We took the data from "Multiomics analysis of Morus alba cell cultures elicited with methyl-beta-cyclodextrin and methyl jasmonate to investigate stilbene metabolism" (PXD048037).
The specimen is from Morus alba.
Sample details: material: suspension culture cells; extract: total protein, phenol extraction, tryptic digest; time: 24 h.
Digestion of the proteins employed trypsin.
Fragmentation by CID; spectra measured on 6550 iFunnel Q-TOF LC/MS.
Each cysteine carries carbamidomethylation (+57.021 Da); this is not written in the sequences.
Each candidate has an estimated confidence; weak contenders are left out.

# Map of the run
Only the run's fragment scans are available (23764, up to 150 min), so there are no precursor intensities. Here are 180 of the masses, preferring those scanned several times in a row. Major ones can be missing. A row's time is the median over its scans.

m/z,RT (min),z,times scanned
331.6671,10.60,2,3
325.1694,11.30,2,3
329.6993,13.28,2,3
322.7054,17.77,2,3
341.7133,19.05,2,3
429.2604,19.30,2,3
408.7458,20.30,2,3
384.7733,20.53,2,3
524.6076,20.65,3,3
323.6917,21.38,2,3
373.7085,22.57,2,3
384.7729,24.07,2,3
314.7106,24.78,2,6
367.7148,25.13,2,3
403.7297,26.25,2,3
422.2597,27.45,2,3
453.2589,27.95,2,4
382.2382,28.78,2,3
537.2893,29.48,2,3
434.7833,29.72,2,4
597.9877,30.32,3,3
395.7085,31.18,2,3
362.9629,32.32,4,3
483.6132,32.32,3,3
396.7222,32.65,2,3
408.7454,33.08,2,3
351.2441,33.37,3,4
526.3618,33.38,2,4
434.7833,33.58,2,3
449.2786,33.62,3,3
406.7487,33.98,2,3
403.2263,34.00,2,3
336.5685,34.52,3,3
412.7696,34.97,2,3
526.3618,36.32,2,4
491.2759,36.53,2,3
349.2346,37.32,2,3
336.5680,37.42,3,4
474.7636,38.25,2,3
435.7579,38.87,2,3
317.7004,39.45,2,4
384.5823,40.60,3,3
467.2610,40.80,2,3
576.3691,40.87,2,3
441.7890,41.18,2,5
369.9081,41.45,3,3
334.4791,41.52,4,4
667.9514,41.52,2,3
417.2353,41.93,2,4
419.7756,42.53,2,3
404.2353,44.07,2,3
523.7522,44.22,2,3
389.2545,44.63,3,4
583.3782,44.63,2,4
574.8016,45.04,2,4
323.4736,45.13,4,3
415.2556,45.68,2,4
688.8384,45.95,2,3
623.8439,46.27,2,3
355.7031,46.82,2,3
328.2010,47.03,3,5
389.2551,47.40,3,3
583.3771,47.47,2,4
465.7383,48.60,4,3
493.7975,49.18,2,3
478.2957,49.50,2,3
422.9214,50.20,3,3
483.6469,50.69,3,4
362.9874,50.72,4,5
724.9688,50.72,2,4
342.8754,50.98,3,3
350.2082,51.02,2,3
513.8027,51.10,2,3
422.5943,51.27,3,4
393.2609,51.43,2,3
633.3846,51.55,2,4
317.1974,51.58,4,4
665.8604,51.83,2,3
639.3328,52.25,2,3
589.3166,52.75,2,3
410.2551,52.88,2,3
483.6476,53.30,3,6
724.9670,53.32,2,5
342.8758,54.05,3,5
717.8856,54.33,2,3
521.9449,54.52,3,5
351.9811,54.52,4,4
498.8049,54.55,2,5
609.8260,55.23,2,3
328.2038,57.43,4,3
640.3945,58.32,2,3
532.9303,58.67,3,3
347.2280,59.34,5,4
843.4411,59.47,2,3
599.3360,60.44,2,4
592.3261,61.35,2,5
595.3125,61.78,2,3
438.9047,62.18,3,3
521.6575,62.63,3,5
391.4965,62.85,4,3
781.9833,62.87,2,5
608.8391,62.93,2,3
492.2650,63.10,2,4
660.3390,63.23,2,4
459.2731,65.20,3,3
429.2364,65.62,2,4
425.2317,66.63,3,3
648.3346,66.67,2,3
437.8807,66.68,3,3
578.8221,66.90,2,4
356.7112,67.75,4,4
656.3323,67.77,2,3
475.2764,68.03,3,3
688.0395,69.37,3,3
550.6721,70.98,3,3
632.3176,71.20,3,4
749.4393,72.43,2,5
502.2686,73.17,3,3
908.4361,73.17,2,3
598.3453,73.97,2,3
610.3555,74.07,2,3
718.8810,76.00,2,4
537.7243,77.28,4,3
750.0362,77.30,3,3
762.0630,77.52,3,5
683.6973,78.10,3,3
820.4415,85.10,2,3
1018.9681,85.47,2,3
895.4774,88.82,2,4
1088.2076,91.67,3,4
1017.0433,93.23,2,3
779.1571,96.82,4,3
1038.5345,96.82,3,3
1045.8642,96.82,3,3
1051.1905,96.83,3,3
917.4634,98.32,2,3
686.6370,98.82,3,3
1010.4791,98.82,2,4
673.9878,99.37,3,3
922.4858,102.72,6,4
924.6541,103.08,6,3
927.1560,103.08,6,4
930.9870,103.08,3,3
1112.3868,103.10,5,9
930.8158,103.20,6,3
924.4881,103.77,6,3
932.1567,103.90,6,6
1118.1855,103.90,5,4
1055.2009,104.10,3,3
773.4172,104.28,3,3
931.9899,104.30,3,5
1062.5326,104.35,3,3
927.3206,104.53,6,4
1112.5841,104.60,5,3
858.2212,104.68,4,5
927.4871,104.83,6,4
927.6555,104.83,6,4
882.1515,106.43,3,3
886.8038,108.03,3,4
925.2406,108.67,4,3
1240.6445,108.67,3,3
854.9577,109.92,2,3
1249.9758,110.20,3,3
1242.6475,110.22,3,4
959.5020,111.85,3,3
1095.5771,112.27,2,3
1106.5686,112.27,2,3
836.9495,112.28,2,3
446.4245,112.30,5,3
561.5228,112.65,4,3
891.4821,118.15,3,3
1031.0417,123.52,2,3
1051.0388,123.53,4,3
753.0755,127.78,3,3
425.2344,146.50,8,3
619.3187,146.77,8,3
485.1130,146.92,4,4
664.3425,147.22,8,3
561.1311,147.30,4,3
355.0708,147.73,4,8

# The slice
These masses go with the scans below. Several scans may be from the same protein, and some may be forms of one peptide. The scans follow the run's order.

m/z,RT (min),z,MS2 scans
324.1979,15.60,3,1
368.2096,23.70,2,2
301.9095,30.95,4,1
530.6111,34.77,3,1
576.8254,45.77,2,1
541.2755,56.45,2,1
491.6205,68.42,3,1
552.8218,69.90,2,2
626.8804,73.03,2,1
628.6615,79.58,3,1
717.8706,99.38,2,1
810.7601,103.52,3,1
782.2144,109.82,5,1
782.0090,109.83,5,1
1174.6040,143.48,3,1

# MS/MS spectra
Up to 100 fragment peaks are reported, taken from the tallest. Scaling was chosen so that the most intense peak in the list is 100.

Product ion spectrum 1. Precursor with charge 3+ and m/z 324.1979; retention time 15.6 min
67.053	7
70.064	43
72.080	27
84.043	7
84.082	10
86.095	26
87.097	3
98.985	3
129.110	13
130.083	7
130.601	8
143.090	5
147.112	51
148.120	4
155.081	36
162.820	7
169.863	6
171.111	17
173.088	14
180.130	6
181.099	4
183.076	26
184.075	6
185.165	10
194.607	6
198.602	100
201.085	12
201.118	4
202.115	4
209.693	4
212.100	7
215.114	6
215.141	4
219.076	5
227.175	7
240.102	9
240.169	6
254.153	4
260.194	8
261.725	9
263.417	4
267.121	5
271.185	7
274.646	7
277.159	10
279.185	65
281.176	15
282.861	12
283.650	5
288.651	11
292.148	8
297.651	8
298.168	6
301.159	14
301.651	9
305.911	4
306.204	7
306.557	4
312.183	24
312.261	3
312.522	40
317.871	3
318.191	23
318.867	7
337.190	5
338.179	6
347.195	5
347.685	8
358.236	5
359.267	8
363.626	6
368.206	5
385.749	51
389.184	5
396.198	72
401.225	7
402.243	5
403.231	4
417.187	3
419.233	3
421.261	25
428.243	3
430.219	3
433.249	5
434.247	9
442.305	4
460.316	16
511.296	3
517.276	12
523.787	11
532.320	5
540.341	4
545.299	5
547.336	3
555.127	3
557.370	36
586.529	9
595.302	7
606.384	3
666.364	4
Interpreted peaks: b4-H2O^2 198.602, b4-H2O 396.198, y5^2 279.185, y7^2 385.749, y1 147.112, Imm-P 70.064, y5 557.370, Imm-V 72.080, b2-H2O 183.076, Imm-L/I 86.095, y8^2 421.261, p-H2O^3 318.191, y4 460.316, y8^3 281.176, a2 173.088, b2 201.085, Imm-K-NH3 84.082, b3-H2O 240.102, y2 260.194, b7-NH3^2 347.685, y2^2 130.601, y3 359.267, b6-H2O^2 297.651, Imm-E-H2O 84.043, y1-NH3 130.083, y4-H2O 442.305, y5-NH3 540.341, Imm-L/I M+1 87.097
Hits:
- EAGRPTVLK: 90%

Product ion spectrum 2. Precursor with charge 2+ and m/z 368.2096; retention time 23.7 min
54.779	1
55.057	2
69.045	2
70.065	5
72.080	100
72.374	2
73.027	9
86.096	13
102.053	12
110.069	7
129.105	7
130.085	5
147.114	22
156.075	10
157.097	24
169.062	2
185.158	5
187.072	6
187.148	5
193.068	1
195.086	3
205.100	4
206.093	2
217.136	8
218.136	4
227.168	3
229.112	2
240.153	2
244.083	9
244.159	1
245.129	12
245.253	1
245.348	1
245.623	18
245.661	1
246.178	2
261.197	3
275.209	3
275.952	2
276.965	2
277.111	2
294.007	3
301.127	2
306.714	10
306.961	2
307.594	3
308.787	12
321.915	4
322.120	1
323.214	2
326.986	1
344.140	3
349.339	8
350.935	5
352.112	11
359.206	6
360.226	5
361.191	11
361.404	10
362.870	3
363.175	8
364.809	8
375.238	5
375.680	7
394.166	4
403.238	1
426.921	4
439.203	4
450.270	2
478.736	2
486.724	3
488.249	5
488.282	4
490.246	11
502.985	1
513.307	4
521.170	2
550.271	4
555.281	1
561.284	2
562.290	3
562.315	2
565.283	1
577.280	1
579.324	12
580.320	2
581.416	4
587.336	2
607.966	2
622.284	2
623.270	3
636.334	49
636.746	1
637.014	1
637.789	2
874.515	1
Interpreted peaks: Imm-V 72.080, y6 636.334, b2 157.097, y1 147.114, y5 579.324, p-H2O^2 359.206, y1-NH3 130.085, y3-H2O 375.238, y5-NH3 562.290, y4 450.270, y2 246.178
Hits:
- VGEGFVK: 90%

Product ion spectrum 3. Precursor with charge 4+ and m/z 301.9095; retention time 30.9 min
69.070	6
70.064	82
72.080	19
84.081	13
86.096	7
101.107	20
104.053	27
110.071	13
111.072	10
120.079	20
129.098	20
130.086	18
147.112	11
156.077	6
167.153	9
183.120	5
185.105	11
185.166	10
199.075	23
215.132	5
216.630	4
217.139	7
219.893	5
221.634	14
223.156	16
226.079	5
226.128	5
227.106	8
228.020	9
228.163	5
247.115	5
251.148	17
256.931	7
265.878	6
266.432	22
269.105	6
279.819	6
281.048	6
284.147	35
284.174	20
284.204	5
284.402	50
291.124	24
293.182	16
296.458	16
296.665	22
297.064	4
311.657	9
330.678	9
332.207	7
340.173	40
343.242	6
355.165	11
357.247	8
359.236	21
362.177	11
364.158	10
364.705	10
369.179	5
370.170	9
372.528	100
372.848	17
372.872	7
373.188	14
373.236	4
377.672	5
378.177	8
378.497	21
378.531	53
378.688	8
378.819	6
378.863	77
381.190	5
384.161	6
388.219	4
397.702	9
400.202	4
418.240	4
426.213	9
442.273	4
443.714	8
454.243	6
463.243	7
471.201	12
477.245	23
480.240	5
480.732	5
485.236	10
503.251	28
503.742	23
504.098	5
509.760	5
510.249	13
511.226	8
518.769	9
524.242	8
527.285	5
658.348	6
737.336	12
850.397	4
Interpreted peaks: Imm-P 70.064, y9^3 378.531, y9^4 284.147, Imm-M 104.053, Imm-K 101.107, y2 284.174, y1-NH3 130.086, Imm-H 110.071, y8-NH3^2 510.249, Imm-K-NH3 84.081, y1 147.112, y8^2 518.769, y6^2 397.702, Imm-L/I 86.096, y7^2 454.243, y8-H2O^2 509.760
Hits:
- APELHMEIHK: 98%

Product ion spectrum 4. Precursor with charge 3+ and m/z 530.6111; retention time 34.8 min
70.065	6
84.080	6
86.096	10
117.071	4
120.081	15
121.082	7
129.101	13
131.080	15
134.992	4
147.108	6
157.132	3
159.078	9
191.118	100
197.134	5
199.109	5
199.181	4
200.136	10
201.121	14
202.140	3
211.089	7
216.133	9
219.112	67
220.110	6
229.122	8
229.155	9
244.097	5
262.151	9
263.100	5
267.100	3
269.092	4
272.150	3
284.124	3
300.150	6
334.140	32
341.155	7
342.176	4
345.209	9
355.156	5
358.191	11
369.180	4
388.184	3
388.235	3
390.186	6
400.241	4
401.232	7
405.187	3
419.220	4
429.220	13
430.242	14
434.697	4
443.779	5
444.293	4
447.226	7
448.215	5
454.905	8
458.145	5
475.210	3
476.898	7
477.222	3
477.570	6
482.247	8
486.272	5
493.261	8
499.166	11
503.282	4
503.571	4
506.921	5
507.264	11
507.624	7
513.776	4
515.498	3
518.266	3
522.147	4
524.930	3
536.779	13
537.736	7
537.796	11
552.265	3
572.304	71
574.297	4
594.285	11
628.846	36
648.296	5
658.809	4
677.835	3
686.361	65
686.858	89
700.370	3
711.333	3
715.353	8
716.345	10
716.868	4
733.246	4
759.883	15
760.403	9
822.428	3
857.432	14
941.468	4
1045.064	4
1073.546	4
Interpreted peaks: a2 191.118, y14^2 M+1 686.858, y12^2 572.304, b2 219.112, y14^2 686.361, y13^2 628.846, b3 334.140, Imm-F 120.081, y15^2 759.883, internal AS-CO 131.080, y9 857.432, y11^2 536.779, y1-H2O 129.101, y9^2 429.220, b7-H2O^2 358.191, Imm-L/I 86.096, internal AS 159.078, internal SK 216.133, y3 345.209, y10^2 493.261, b4 447.226, Imm-P 70.065, Imm-K-NH3 84.080, internal FD 263.100, internal TP 199.109, b9-H2O 941.468, y5 503.282, y14-NH3^2 677.835, internal PEG 284.124, p-NH3^3 524.930, b5 518.266
Hits:
- AFDLASKPEGAGTPTK: 99%

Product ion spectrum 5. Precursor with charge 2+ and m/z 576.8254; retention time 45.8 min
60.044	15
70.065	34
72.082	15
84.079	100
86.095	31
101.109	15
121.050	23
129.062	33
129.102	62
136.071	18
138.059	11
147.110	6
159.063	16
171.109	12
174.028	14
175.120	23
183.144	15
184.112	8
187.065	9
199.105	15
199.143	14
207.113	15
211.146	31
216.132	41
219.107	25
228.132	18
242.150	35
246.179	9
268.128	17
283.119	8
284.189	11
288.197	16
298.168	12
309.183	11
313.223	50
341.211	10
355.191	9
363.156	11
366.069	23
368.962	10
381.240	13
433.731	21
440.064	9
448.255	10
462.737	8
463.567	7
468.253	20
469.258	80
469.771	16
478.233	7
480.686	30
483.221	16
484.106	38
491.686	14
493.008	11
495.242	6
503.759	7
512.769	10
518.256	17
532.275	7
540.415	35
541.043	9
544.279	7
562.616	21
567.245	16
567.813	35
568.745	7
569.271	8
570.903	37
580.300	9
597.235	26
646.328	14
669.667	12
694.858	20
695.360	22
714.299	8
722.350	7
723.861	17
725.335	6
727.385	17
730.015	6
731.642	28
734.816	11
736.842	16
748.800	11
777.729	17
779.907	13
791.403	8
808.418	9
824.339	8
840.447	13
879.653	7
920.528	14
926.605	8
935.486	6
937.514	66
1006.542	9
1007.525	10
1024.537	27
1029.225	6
Interpreted peaks: Imm-K-NH3 84.079, y8^2 469.258, y8 937.514, y1-H2O 129.102, b2 216.132, p-H2O^2 567.813, Imm-P 70.065, Imm-L/I 86.095, y9 1024.537, b8^2 468.253, y6 727.385, a1 101.109, Imm-S 60.044, b2-NH3 199.105, y7 840.447, y9^2 512.769, y9-NH3 1007.525, b9 1006.542, y5 580.300, y6-H2O^2 355.191, b9^2 503.759, b8 935.486, y1 147.110
Hits:
- KSPLFSQFAK: 99%

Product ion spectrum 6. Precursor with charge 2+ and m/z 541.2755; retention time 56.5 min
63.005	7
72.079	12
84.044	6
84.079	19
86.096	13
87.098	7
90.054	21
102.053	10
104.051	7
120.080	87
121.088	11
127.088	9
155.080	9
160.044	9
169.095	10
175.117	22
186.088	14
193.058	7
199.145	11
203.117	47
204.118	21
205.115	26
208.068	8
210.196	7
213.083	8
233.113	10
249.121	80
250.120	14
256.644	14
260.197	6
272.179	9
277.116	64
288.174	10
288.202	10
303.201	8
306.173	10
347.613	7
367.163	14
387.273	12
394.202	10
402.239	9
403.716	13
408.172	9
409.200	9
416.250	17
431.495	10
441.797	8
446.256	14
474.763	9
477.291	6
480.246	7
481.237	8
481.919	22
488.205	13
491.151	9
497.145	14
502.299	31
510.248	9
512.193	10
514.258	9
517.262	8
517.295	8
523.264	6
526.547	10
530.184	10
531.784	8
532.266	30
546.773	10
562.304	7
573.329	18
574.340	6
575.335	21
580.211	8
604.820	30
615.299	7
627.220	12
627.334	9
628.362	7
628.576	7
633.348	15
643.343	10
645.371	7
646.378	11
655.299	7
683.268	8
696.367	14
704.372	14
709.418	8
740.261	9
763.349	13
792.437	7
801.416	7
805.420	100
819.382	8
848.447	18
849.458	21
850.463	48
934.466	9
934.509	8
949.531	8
Interpreted peaks: y7 805.420, Imm-F 120.080, a2 249.121, b2 277.116, y4 502.299, p-H2O^2 532.266, y1 175.117, y5 633.348, y6 704.372, Imm-L/I 86.096, y3 387.273, Imm-V 72.079, y7-H2O^2 394.202, Imm-E 102.053, y2 288.202, y8 934.466, Imm-M 104.051, Imm-E-H2O 84.044
Hits:
- FETAMDVLR: 90%

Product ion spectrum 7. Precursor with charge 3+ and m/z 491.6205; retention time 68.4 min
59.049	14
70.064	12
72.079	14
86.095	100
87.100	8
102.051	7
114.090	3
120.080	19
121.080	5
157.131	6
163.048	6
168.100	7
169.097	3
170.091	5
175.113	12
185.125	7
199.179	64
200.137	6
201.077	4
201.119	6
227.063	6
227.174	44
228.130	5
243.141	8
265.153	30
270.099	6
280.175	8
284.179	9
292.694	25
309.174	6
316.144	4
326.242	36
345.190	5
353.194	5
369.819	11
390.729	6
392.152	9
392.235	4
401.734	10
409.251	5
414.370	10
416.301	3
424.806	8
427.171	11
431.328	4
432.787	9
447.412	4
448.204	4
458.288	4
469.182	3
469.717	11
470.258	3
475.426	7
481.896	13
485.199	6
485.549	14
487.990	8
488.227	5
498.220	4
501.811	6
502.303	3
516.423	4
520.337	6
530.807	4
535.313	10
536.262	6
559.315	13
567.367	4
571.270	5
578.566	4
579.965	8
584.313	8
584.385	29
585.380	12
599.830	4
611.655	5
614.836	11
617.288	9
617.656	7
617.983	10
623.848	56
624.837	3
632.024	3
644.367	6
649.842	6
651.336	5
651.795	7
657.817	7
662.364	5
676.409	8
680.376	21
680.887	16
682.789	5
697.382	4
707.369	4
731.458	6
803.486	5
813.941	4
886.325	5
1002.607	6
Interpreted peaks: Imm-L/I 86.095, a2 199.179, y11^2 623.848, b2 227.174, y5 584.385, y5^2 292.694, y12^2 680.376, Imm-F 120.080, y10^2 559.315, Imm-P 70.064, y11-H2O^2 614.836, y5-NH3^2 284.179, Imm-L/I M+1 87.100, y6 731.458, y9^2 501.811, y9 1002.607, y3-NH3^2 200.137, y8^2 458.288, y5-NH3 567.367, y3 416.301, internal PA 169.097
Hits:
- LLEDSLAFPALKR: 99%

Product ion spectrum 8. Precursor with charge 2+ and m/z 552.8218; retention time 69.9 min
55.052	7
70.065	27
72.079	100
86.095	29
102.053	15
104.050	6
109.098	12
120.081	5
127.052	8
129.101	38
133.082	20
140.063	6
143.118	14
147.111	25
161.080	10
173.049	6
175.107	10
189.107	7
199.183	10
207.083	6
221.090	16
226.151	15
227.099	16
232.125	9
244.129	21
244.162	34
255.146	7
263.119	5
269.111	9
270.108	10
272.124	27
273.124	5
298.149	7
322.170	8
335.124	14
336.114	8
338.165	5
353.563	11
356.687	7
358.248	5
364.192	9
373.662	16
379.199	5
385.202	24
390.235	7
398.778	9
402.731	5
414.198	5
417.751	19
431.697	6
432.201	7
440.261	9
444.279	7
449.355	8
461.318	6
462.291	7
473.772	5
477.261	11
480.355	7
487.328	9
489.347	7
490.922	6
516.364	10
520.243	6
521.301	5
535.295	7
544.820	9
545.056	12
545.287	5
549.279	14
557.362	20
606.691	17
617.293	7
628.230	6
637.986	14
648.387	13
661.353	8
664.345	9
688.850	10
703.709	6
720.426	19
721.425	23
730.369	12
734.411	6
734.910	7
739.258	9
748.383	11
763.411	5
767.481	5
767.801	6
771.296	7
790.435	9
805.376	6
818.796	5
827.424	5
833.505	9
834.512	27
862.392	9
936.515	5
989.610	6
Interpreted peaks: Imm-V 72.079, y1-H2O 129.101, y2 244.162, Imm-L/I 86.095, Imm-P 70.065, b3 272.124, y1 147.111, b4 385.202, a3 244.129, y5 557.362, y6 720.426, b7-H2O 730.369, b7 748.383, y7 833.505, b6 661.353, y4 444.279, internal LYI 390.235, y9 989.610
Hits:
- N(+0.98)GVLYISIPK: 98%

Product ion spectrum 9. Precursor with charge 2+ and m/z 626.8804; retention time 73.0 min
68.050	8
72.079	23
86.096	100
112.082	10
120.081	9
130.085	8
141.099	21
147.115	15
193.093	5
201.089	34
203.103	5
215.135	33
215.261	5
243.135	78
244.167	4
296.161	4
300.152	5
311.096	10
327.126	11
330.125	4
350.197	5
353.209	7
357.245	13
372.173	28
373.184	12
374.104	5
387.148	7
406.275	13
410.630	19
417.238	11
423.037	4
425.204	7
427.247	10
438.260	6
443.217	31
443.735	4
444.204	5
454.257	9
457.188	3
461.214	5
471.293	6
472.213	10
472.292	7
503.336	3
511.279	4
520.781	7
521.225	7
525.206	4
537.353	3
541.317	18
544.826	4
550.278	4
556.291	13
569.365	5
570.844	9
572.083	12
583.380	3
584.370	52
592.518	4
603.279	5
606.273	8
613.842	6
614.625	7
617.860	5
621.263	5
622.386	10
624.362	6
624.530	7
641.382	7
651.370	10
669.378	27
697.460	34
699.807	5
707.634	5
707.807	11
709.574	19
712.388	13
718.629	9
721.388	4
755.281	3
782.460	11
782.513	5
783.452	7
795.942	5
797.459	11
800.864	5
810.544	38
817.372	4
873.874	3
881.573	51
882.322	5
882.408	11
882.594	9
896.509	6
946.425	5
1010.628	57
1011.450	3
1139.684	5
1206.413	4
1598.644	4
Interpreted peaks: Imm-L/I 86.096, b2 243.135, y9 1010.628, y5 584.370, y8 881.573, y7 810.544, internal EA 201.089, y6 697.460, a2 215.135, b4 443.217, b3 372.173, b6 669.378, y1 147.115, b5 556.291, y3 357.245, b7 782.460, b6-H2O 651.370, y1-NH3 130.085, a6 641.382, b4-H2O 425.204, y4 471.293, b8 896.509, y10 1139.684
Hits:
- LEEALLINPLK: 99%

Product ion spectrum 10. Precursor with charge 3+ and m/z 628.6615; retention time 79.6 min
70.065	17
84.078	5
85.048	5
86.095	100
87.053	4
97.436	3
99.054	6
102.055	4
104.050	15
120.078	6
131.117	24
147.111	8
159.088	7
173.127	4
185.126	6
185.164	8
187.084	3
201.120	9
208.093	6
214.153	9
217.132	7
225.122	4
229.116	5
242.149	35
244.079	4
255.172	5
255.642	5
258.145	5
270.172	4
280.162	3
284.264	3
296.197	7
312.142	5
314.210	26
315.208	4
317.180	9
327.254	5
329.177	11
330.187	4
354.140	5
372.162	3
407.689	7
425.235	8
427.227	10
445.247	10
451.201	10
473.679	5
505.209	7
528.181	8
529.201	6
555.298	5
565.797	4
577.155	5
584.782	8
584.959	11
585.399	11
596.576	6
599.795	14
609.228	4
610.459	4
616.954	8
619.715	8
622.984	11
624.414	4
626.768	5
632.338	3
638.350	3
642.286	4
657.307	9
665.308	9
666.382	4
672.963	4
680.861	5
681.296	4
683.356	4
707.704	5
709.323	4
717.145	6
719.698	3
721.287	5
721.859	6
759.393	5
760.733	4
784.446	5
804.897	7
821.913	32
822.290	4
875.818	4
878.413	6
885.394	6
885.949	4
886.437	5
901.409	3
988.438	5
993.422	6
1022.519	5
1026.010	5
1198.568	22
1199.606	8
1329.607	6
Interpreted peaks: Imm-L/I 86.095, b2 242.149, y14^2 821.913, y10 1198.568, Imm-P 70.065, Imm-M 104.050, y10^2 599.795, b3 329.177, p-NH3^3 622.984, internal SILM 445.247, y7^2 451.201, a2 214.153, internal SI 201.120, y11^2 665.308, y1 147.111, b4-NH3 425.235, b14^2 804.897, y11 1329.607, Imm-F 120.078, y12^2 721.859, internal EFDH 529.201, y8 988.438, y4^2 255.642, y2-H2O 258.145, y15^2 885.949, internal SI-CO 173.127, b2-NH3 225.122, Imm-E 102.055, y7 901.409
Hits:
- LQSILMPLSEFDHPEK: 99%

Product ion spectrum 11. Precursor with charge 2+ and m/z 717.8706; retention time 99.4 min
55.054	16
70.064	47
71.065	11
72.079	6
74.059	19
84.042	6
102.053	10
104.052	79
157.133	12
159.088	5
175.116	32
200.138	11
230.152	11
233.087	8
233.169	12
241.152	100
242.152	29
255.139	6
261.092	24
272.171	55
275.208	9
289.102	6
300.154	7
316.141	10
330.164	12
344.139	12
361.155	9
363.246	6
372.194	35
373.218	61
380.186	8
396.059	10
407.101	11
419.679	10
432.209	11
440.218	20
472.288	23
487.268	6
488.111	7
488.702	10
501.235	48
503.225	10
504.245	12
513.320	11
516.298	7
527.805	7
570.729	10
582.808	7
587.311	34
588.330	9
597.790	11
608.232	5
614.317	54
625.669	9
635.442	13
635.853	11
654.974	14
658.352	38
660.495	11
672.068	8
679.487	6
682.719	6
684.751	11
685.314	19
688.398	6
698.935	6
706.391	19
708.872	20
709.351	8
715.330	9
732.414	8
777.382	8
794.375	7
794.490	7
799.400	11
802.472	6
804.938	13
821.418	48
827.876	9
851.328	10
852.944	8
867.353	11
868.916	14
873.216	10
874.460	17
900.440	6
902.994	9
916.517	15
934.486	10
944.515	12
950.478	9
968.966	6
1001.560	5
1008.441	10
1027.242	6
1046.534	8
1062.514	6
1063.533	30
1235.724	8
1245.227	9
Interpreted peaks: b2 241.152, Imm-M 104.052, y3 373.218, y2 272.171, b5 614.317, y7 821.418, b4 501.235, Imm-P 70.064, y6 658.352, b3 372.194, y5 587.311, y1 175.116, y9 1063.533, internal ME 261.092, y4 472.288, p-H2O^2 708.872, Imm-T 74.059, y10^2 597.790, y8 934.486, Imm-E 102.053, p-NH3^2 709.351, b6 777.382, Imm-V 72.079, b9 1062.514
Hits:
- (+27.99)-IVMELYADVTPR: 90%

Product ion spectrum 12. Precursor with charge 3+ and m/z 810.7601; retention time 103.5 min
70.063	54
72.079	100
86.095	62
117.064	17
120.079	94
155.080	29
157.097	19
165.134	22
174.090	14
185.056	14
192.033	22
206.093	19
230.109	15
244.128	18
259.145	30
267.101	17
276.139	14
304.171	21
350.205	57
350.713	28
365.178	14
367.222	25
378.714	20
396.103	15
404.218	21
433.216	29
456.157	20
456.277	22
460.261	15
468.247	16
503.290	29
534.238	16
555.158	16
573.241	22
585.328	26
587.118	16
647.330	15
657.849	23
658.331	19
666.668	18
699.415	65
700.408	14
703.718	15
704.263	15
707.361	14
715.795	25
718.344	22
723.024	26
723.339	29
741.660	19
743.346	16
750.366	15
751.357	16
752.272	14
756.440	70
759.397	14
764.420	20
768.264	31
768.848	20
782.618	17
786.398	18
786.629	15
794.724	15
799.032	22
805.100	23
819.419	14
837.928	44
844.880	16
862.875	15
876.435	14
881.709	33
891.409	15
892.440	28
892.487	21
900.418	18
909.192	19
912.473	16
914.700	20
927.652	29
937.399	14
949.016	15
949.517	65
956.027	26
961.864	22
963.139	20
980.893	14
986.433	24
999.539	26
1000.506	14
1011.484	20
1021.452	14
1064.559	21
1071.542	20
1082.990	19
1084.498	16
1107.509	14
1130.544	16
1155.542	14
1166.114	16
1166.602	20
Interpreted peaks: Imm-V 72.079, Imm-F 120.079, y8 756.440, y7 699.415, Imm-L/I 86.095, y7^2 350.205, Imm-P 70.063, b14^2 837.928, y5 503.290, b4 433.216, y6-NH3 585.328, y18^2 999.539, y12^2 657.849, p-NH3^3 805.100, y16^2 892.487, b3 304.171, y4 404.218, y10 1071.542, b2 157.097, y21^2 1166.114, b6 647.330, y17^2 949.016, b9-NH3 1000.506
Hits:
- VGFETLQELVDKWEGPVVAASR: 99%

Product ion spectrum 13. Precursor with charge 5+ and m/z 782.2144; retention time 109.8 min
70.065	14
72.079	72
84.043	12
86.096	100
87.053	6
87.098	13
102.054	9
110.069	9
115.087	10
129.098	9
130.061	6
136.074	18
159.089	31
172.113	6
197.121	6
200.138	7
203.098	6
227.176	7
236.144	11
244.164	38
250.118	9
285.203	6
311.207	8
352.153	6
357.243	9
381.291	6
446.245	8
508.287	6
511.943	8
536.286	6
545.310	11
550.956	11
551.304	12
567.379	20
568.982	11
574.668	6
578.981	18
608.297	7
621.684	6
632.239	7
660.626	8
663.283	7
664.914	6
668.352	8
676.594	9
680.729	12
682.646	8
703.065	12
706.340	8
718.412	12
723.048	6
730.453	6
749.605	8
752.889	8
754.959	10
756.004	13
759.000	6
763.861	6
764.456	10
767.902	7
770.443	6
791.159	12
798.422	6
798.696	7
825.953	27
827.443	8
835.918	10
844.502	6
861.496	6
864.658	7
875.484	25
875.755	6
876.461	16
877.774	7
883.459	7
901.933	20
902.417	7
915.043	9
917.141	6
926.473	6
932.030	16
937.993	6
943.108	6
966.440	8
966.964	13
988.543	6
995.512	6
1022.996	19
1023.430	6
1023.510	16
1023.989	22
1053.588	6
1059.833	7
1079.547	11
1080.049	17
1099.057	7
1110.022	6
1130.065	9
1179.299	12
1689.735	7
Interpreted peaks: Imm-L/I 86.096, Imm-V 72.079, y2 244.164, Imm-W 159.089, b15^2 825.953, b16^2 875.484, y5 567.379, y14^2 901.933, y16^2 1022.996, Imm-Y 136.074, y17^2 M+1 1080.049, b17^2 932.030, Imm-P 70.065, Imm-L/I M+1 87.098, b13^2 718.412, Imm-E-H2O 84.043, y17^2 1079.547, b7-H2O 764.456, Imm-H 110.069, y3 357.243, Imm-E 102.054, y15^2 966.440, y11^2 706.340, internal IL 227.176, b17^3 621.684, b14^3 508.287, y7 844.502, y12^2 763.861, y6 730.453, y8 995.512
Hits:
- VPVLVHHDKPLAESQVILEYIDETWENYPILPK with a sodium ion in place of a proton (+21.982 Da); the site is not settled: 40%
- none of these: 60%

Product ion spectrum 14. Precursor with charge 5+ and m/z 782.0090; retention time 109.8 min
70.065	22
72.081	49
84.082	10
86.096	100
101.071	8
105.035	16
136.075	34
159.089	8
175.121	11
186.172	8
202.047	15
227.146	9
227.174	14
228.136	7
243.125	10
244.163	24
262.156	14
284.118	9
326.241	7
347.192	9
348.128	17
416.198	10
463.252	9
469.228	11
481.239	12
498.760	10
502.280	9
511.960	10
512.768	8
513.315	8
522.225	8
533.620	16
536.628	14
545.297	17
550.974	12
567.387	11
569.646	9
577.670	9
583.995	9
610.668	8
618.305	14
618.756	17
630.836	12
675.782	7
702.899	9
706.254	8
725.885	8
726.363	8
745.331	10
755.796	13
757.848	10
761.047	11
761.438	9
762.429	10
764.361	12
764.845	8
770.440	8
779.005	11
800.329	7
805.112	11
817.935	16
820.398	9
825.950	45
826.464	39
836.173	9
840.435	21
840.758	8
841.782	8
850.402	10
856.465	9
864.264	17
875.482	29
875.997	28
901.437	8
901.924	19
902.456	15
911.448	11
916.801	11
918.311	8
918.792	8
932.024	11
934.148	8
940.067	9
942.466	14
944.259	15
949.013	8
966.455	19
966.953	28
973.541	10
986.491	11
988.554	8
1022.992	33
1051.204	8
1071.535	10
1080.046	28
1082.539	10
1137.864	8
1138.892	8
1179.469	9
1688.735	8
Interpreted peaks: Imm-L/I 86.096, Imm-V 72.081, Imm-Y 136.075, y16^2 1022.992, y15^2 M+1 966.953, y2 244.163, Imm-P 70.065, y15^2 966.455, y14^2 901.924, y10^2 630.836, y5 567.387, Imm-K-NH3 84.082, y8 973.541, y13^2 820.398, b14^2 761.438, Imm-Q 101.071, Imm-W 159.089
Hits:
- VPVLVHHNKPLAESQVILEYIDETWENYPILPK plus a sodium ion in place of a proton (+21.982 Da), site not determined: 30%
- none of these: 70%

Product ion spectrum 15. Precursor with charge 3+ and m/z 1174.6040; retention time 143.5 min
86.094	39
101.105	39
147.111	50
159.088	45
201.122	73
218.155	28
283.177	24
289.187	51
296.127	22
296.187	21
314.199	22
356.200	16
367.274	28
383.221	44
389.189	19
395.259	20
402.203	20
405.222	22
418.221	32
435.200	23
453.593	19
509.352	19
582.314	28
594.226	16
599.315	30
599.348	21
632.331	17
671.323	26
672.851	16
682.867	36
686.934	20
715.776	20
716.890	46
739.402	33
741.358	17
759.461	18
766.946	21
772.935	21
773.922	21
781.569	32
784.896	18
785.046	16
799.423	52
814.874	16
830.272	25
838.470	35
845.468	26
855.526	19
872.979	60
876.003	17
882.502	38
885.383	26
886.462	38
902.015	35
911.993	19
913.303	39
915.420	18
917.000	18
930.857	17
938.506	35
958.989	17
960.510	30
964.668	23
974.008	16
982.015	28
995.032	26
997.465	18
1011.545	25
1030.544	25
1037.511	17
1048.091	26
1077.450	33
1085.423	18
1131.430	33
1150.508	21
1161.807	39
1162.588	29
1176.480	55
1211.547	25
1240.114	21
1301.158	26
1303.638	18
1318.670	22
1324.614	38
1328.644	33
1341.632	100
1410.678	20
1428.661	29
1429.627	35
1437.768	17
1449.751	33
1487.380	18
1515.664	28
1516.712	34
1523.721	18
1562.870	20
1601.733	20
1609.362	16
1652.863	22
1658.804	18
Interpreted peaks: y13 1341.632, y2-NH3 201.122, b16-H2O^2 872.979, y8 799.423, y3 289.187, y1 147.111, Imm-L/I 86.094, y9 886.462, y13-NH3 1324.614, b17-H2O^2 938.506, b15^2 838.470, b13 1449.751, y14 1428.661, y15 1515.664, y13^2 671.323, b18-H2O^2 995.032, b24^2 1318.670, b14-H2O^2 772.935, y14-H2O 1410.678, b14 1562.870, y18-NH3^2 915.420, b9 1037.511
Hits:
- WTPVHTVESIVLSIISMLSSPNDESPANVEAAK: 90%

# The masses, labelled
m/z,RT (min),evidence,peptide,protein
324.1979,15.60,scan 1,EAGRPTVLK,ATP synthase 24 kDa subunit (W9QC63)
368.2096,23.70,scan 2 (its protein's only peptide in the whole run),VGEGFVK,CDP-diacylglycerol-glycerol-3-phosphate 3-phosphatidyltransferase (W9S9J8) (rests on one peptide)
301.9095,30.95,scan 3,APELHMEIHK,Mitochondrial import receptor subunit TOM20 (W9SL37)
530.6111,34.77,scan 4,AFDLASKPEGAGTPTK,NAD(P)-binding domain-containing protein (W9SIH0)
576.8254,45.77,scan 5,KSPLFSQFAK,ATP synthase subunit O (W9QMG5)
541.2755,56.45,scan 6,FETAMDVLR,ATP synthase 24 kDa subunit (W9QC63)
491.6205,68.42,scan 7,LLEDSLAFPALKR,SHSP domain-containing protein (W9QV68)
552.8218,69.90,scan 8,N(+0.98)GVLYISIPK,SHSP domain-containing protein (W9QV68)
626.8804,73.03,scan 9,LEEALLINPLK,Mitochondrial import receptor subunit TOM20 (W9SL37)
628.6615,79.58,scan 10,LQSILMPLSEFDHPEK,Ferritin (W9QDL9)
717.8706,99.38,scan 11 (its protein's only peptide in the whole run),(+27.99)-IVMELYADVTPR,Peptidyl-prolyl cis-trans isomerase (W9RZB7) (rests on one peptide)
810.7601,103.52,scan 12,VGFETLQELVDKWEGPVVAASR,"Sulfite reductase [ferredoxin], chloroplastic (W9RR24)"
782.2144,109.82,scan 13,"VPVLVHHDKPLAESQVILEYIDETWENYPILPK and a sodium ion in place of a proton (+21.982 Da), position not fixed by the fragments (only a guess)","glutathione transferase (W9RGX0), if the peptide is right"
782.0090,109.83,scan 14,"VPVLVHHNKPLAESQVILEYIDETWENYPILPK, carrying a sodium ion in place of a proton (+21.982 Da) at an undetermined site (only a guess)","a variant or close relative of glutathione transferase (W9RGX0), if the peptide is right"
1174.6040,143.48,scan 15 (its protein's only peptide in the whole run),WTPVHTVESIVLSIISMLSSPNDESPANVEAAK,E2 ubiquitin-conjugating enzyme (W9RUA6) (rests on one peptide)

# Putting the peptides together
- Scans 1 and 6: 2 peptides of ATP synthase 24 kDa subunit (L484_005188, W9QC63, Morus notabilis). These scans cover residues 137-145 and 161-169 of its 343 residues.
- Scans 3 and 9: 2 peptides of Mitochondrial import receptor subunit TOM20 (L484_001647, W9SL37, Morus notabilis). These scans cover residues 65-75 and 133-142 of its 203 residues.
- Scans 7 and 8: 2 peptides of SHSP domain-containing protein (L484_002575, W9QV68, Morus notabilis). These scans cover residues 112-124 and 213-222 of its 235 residues.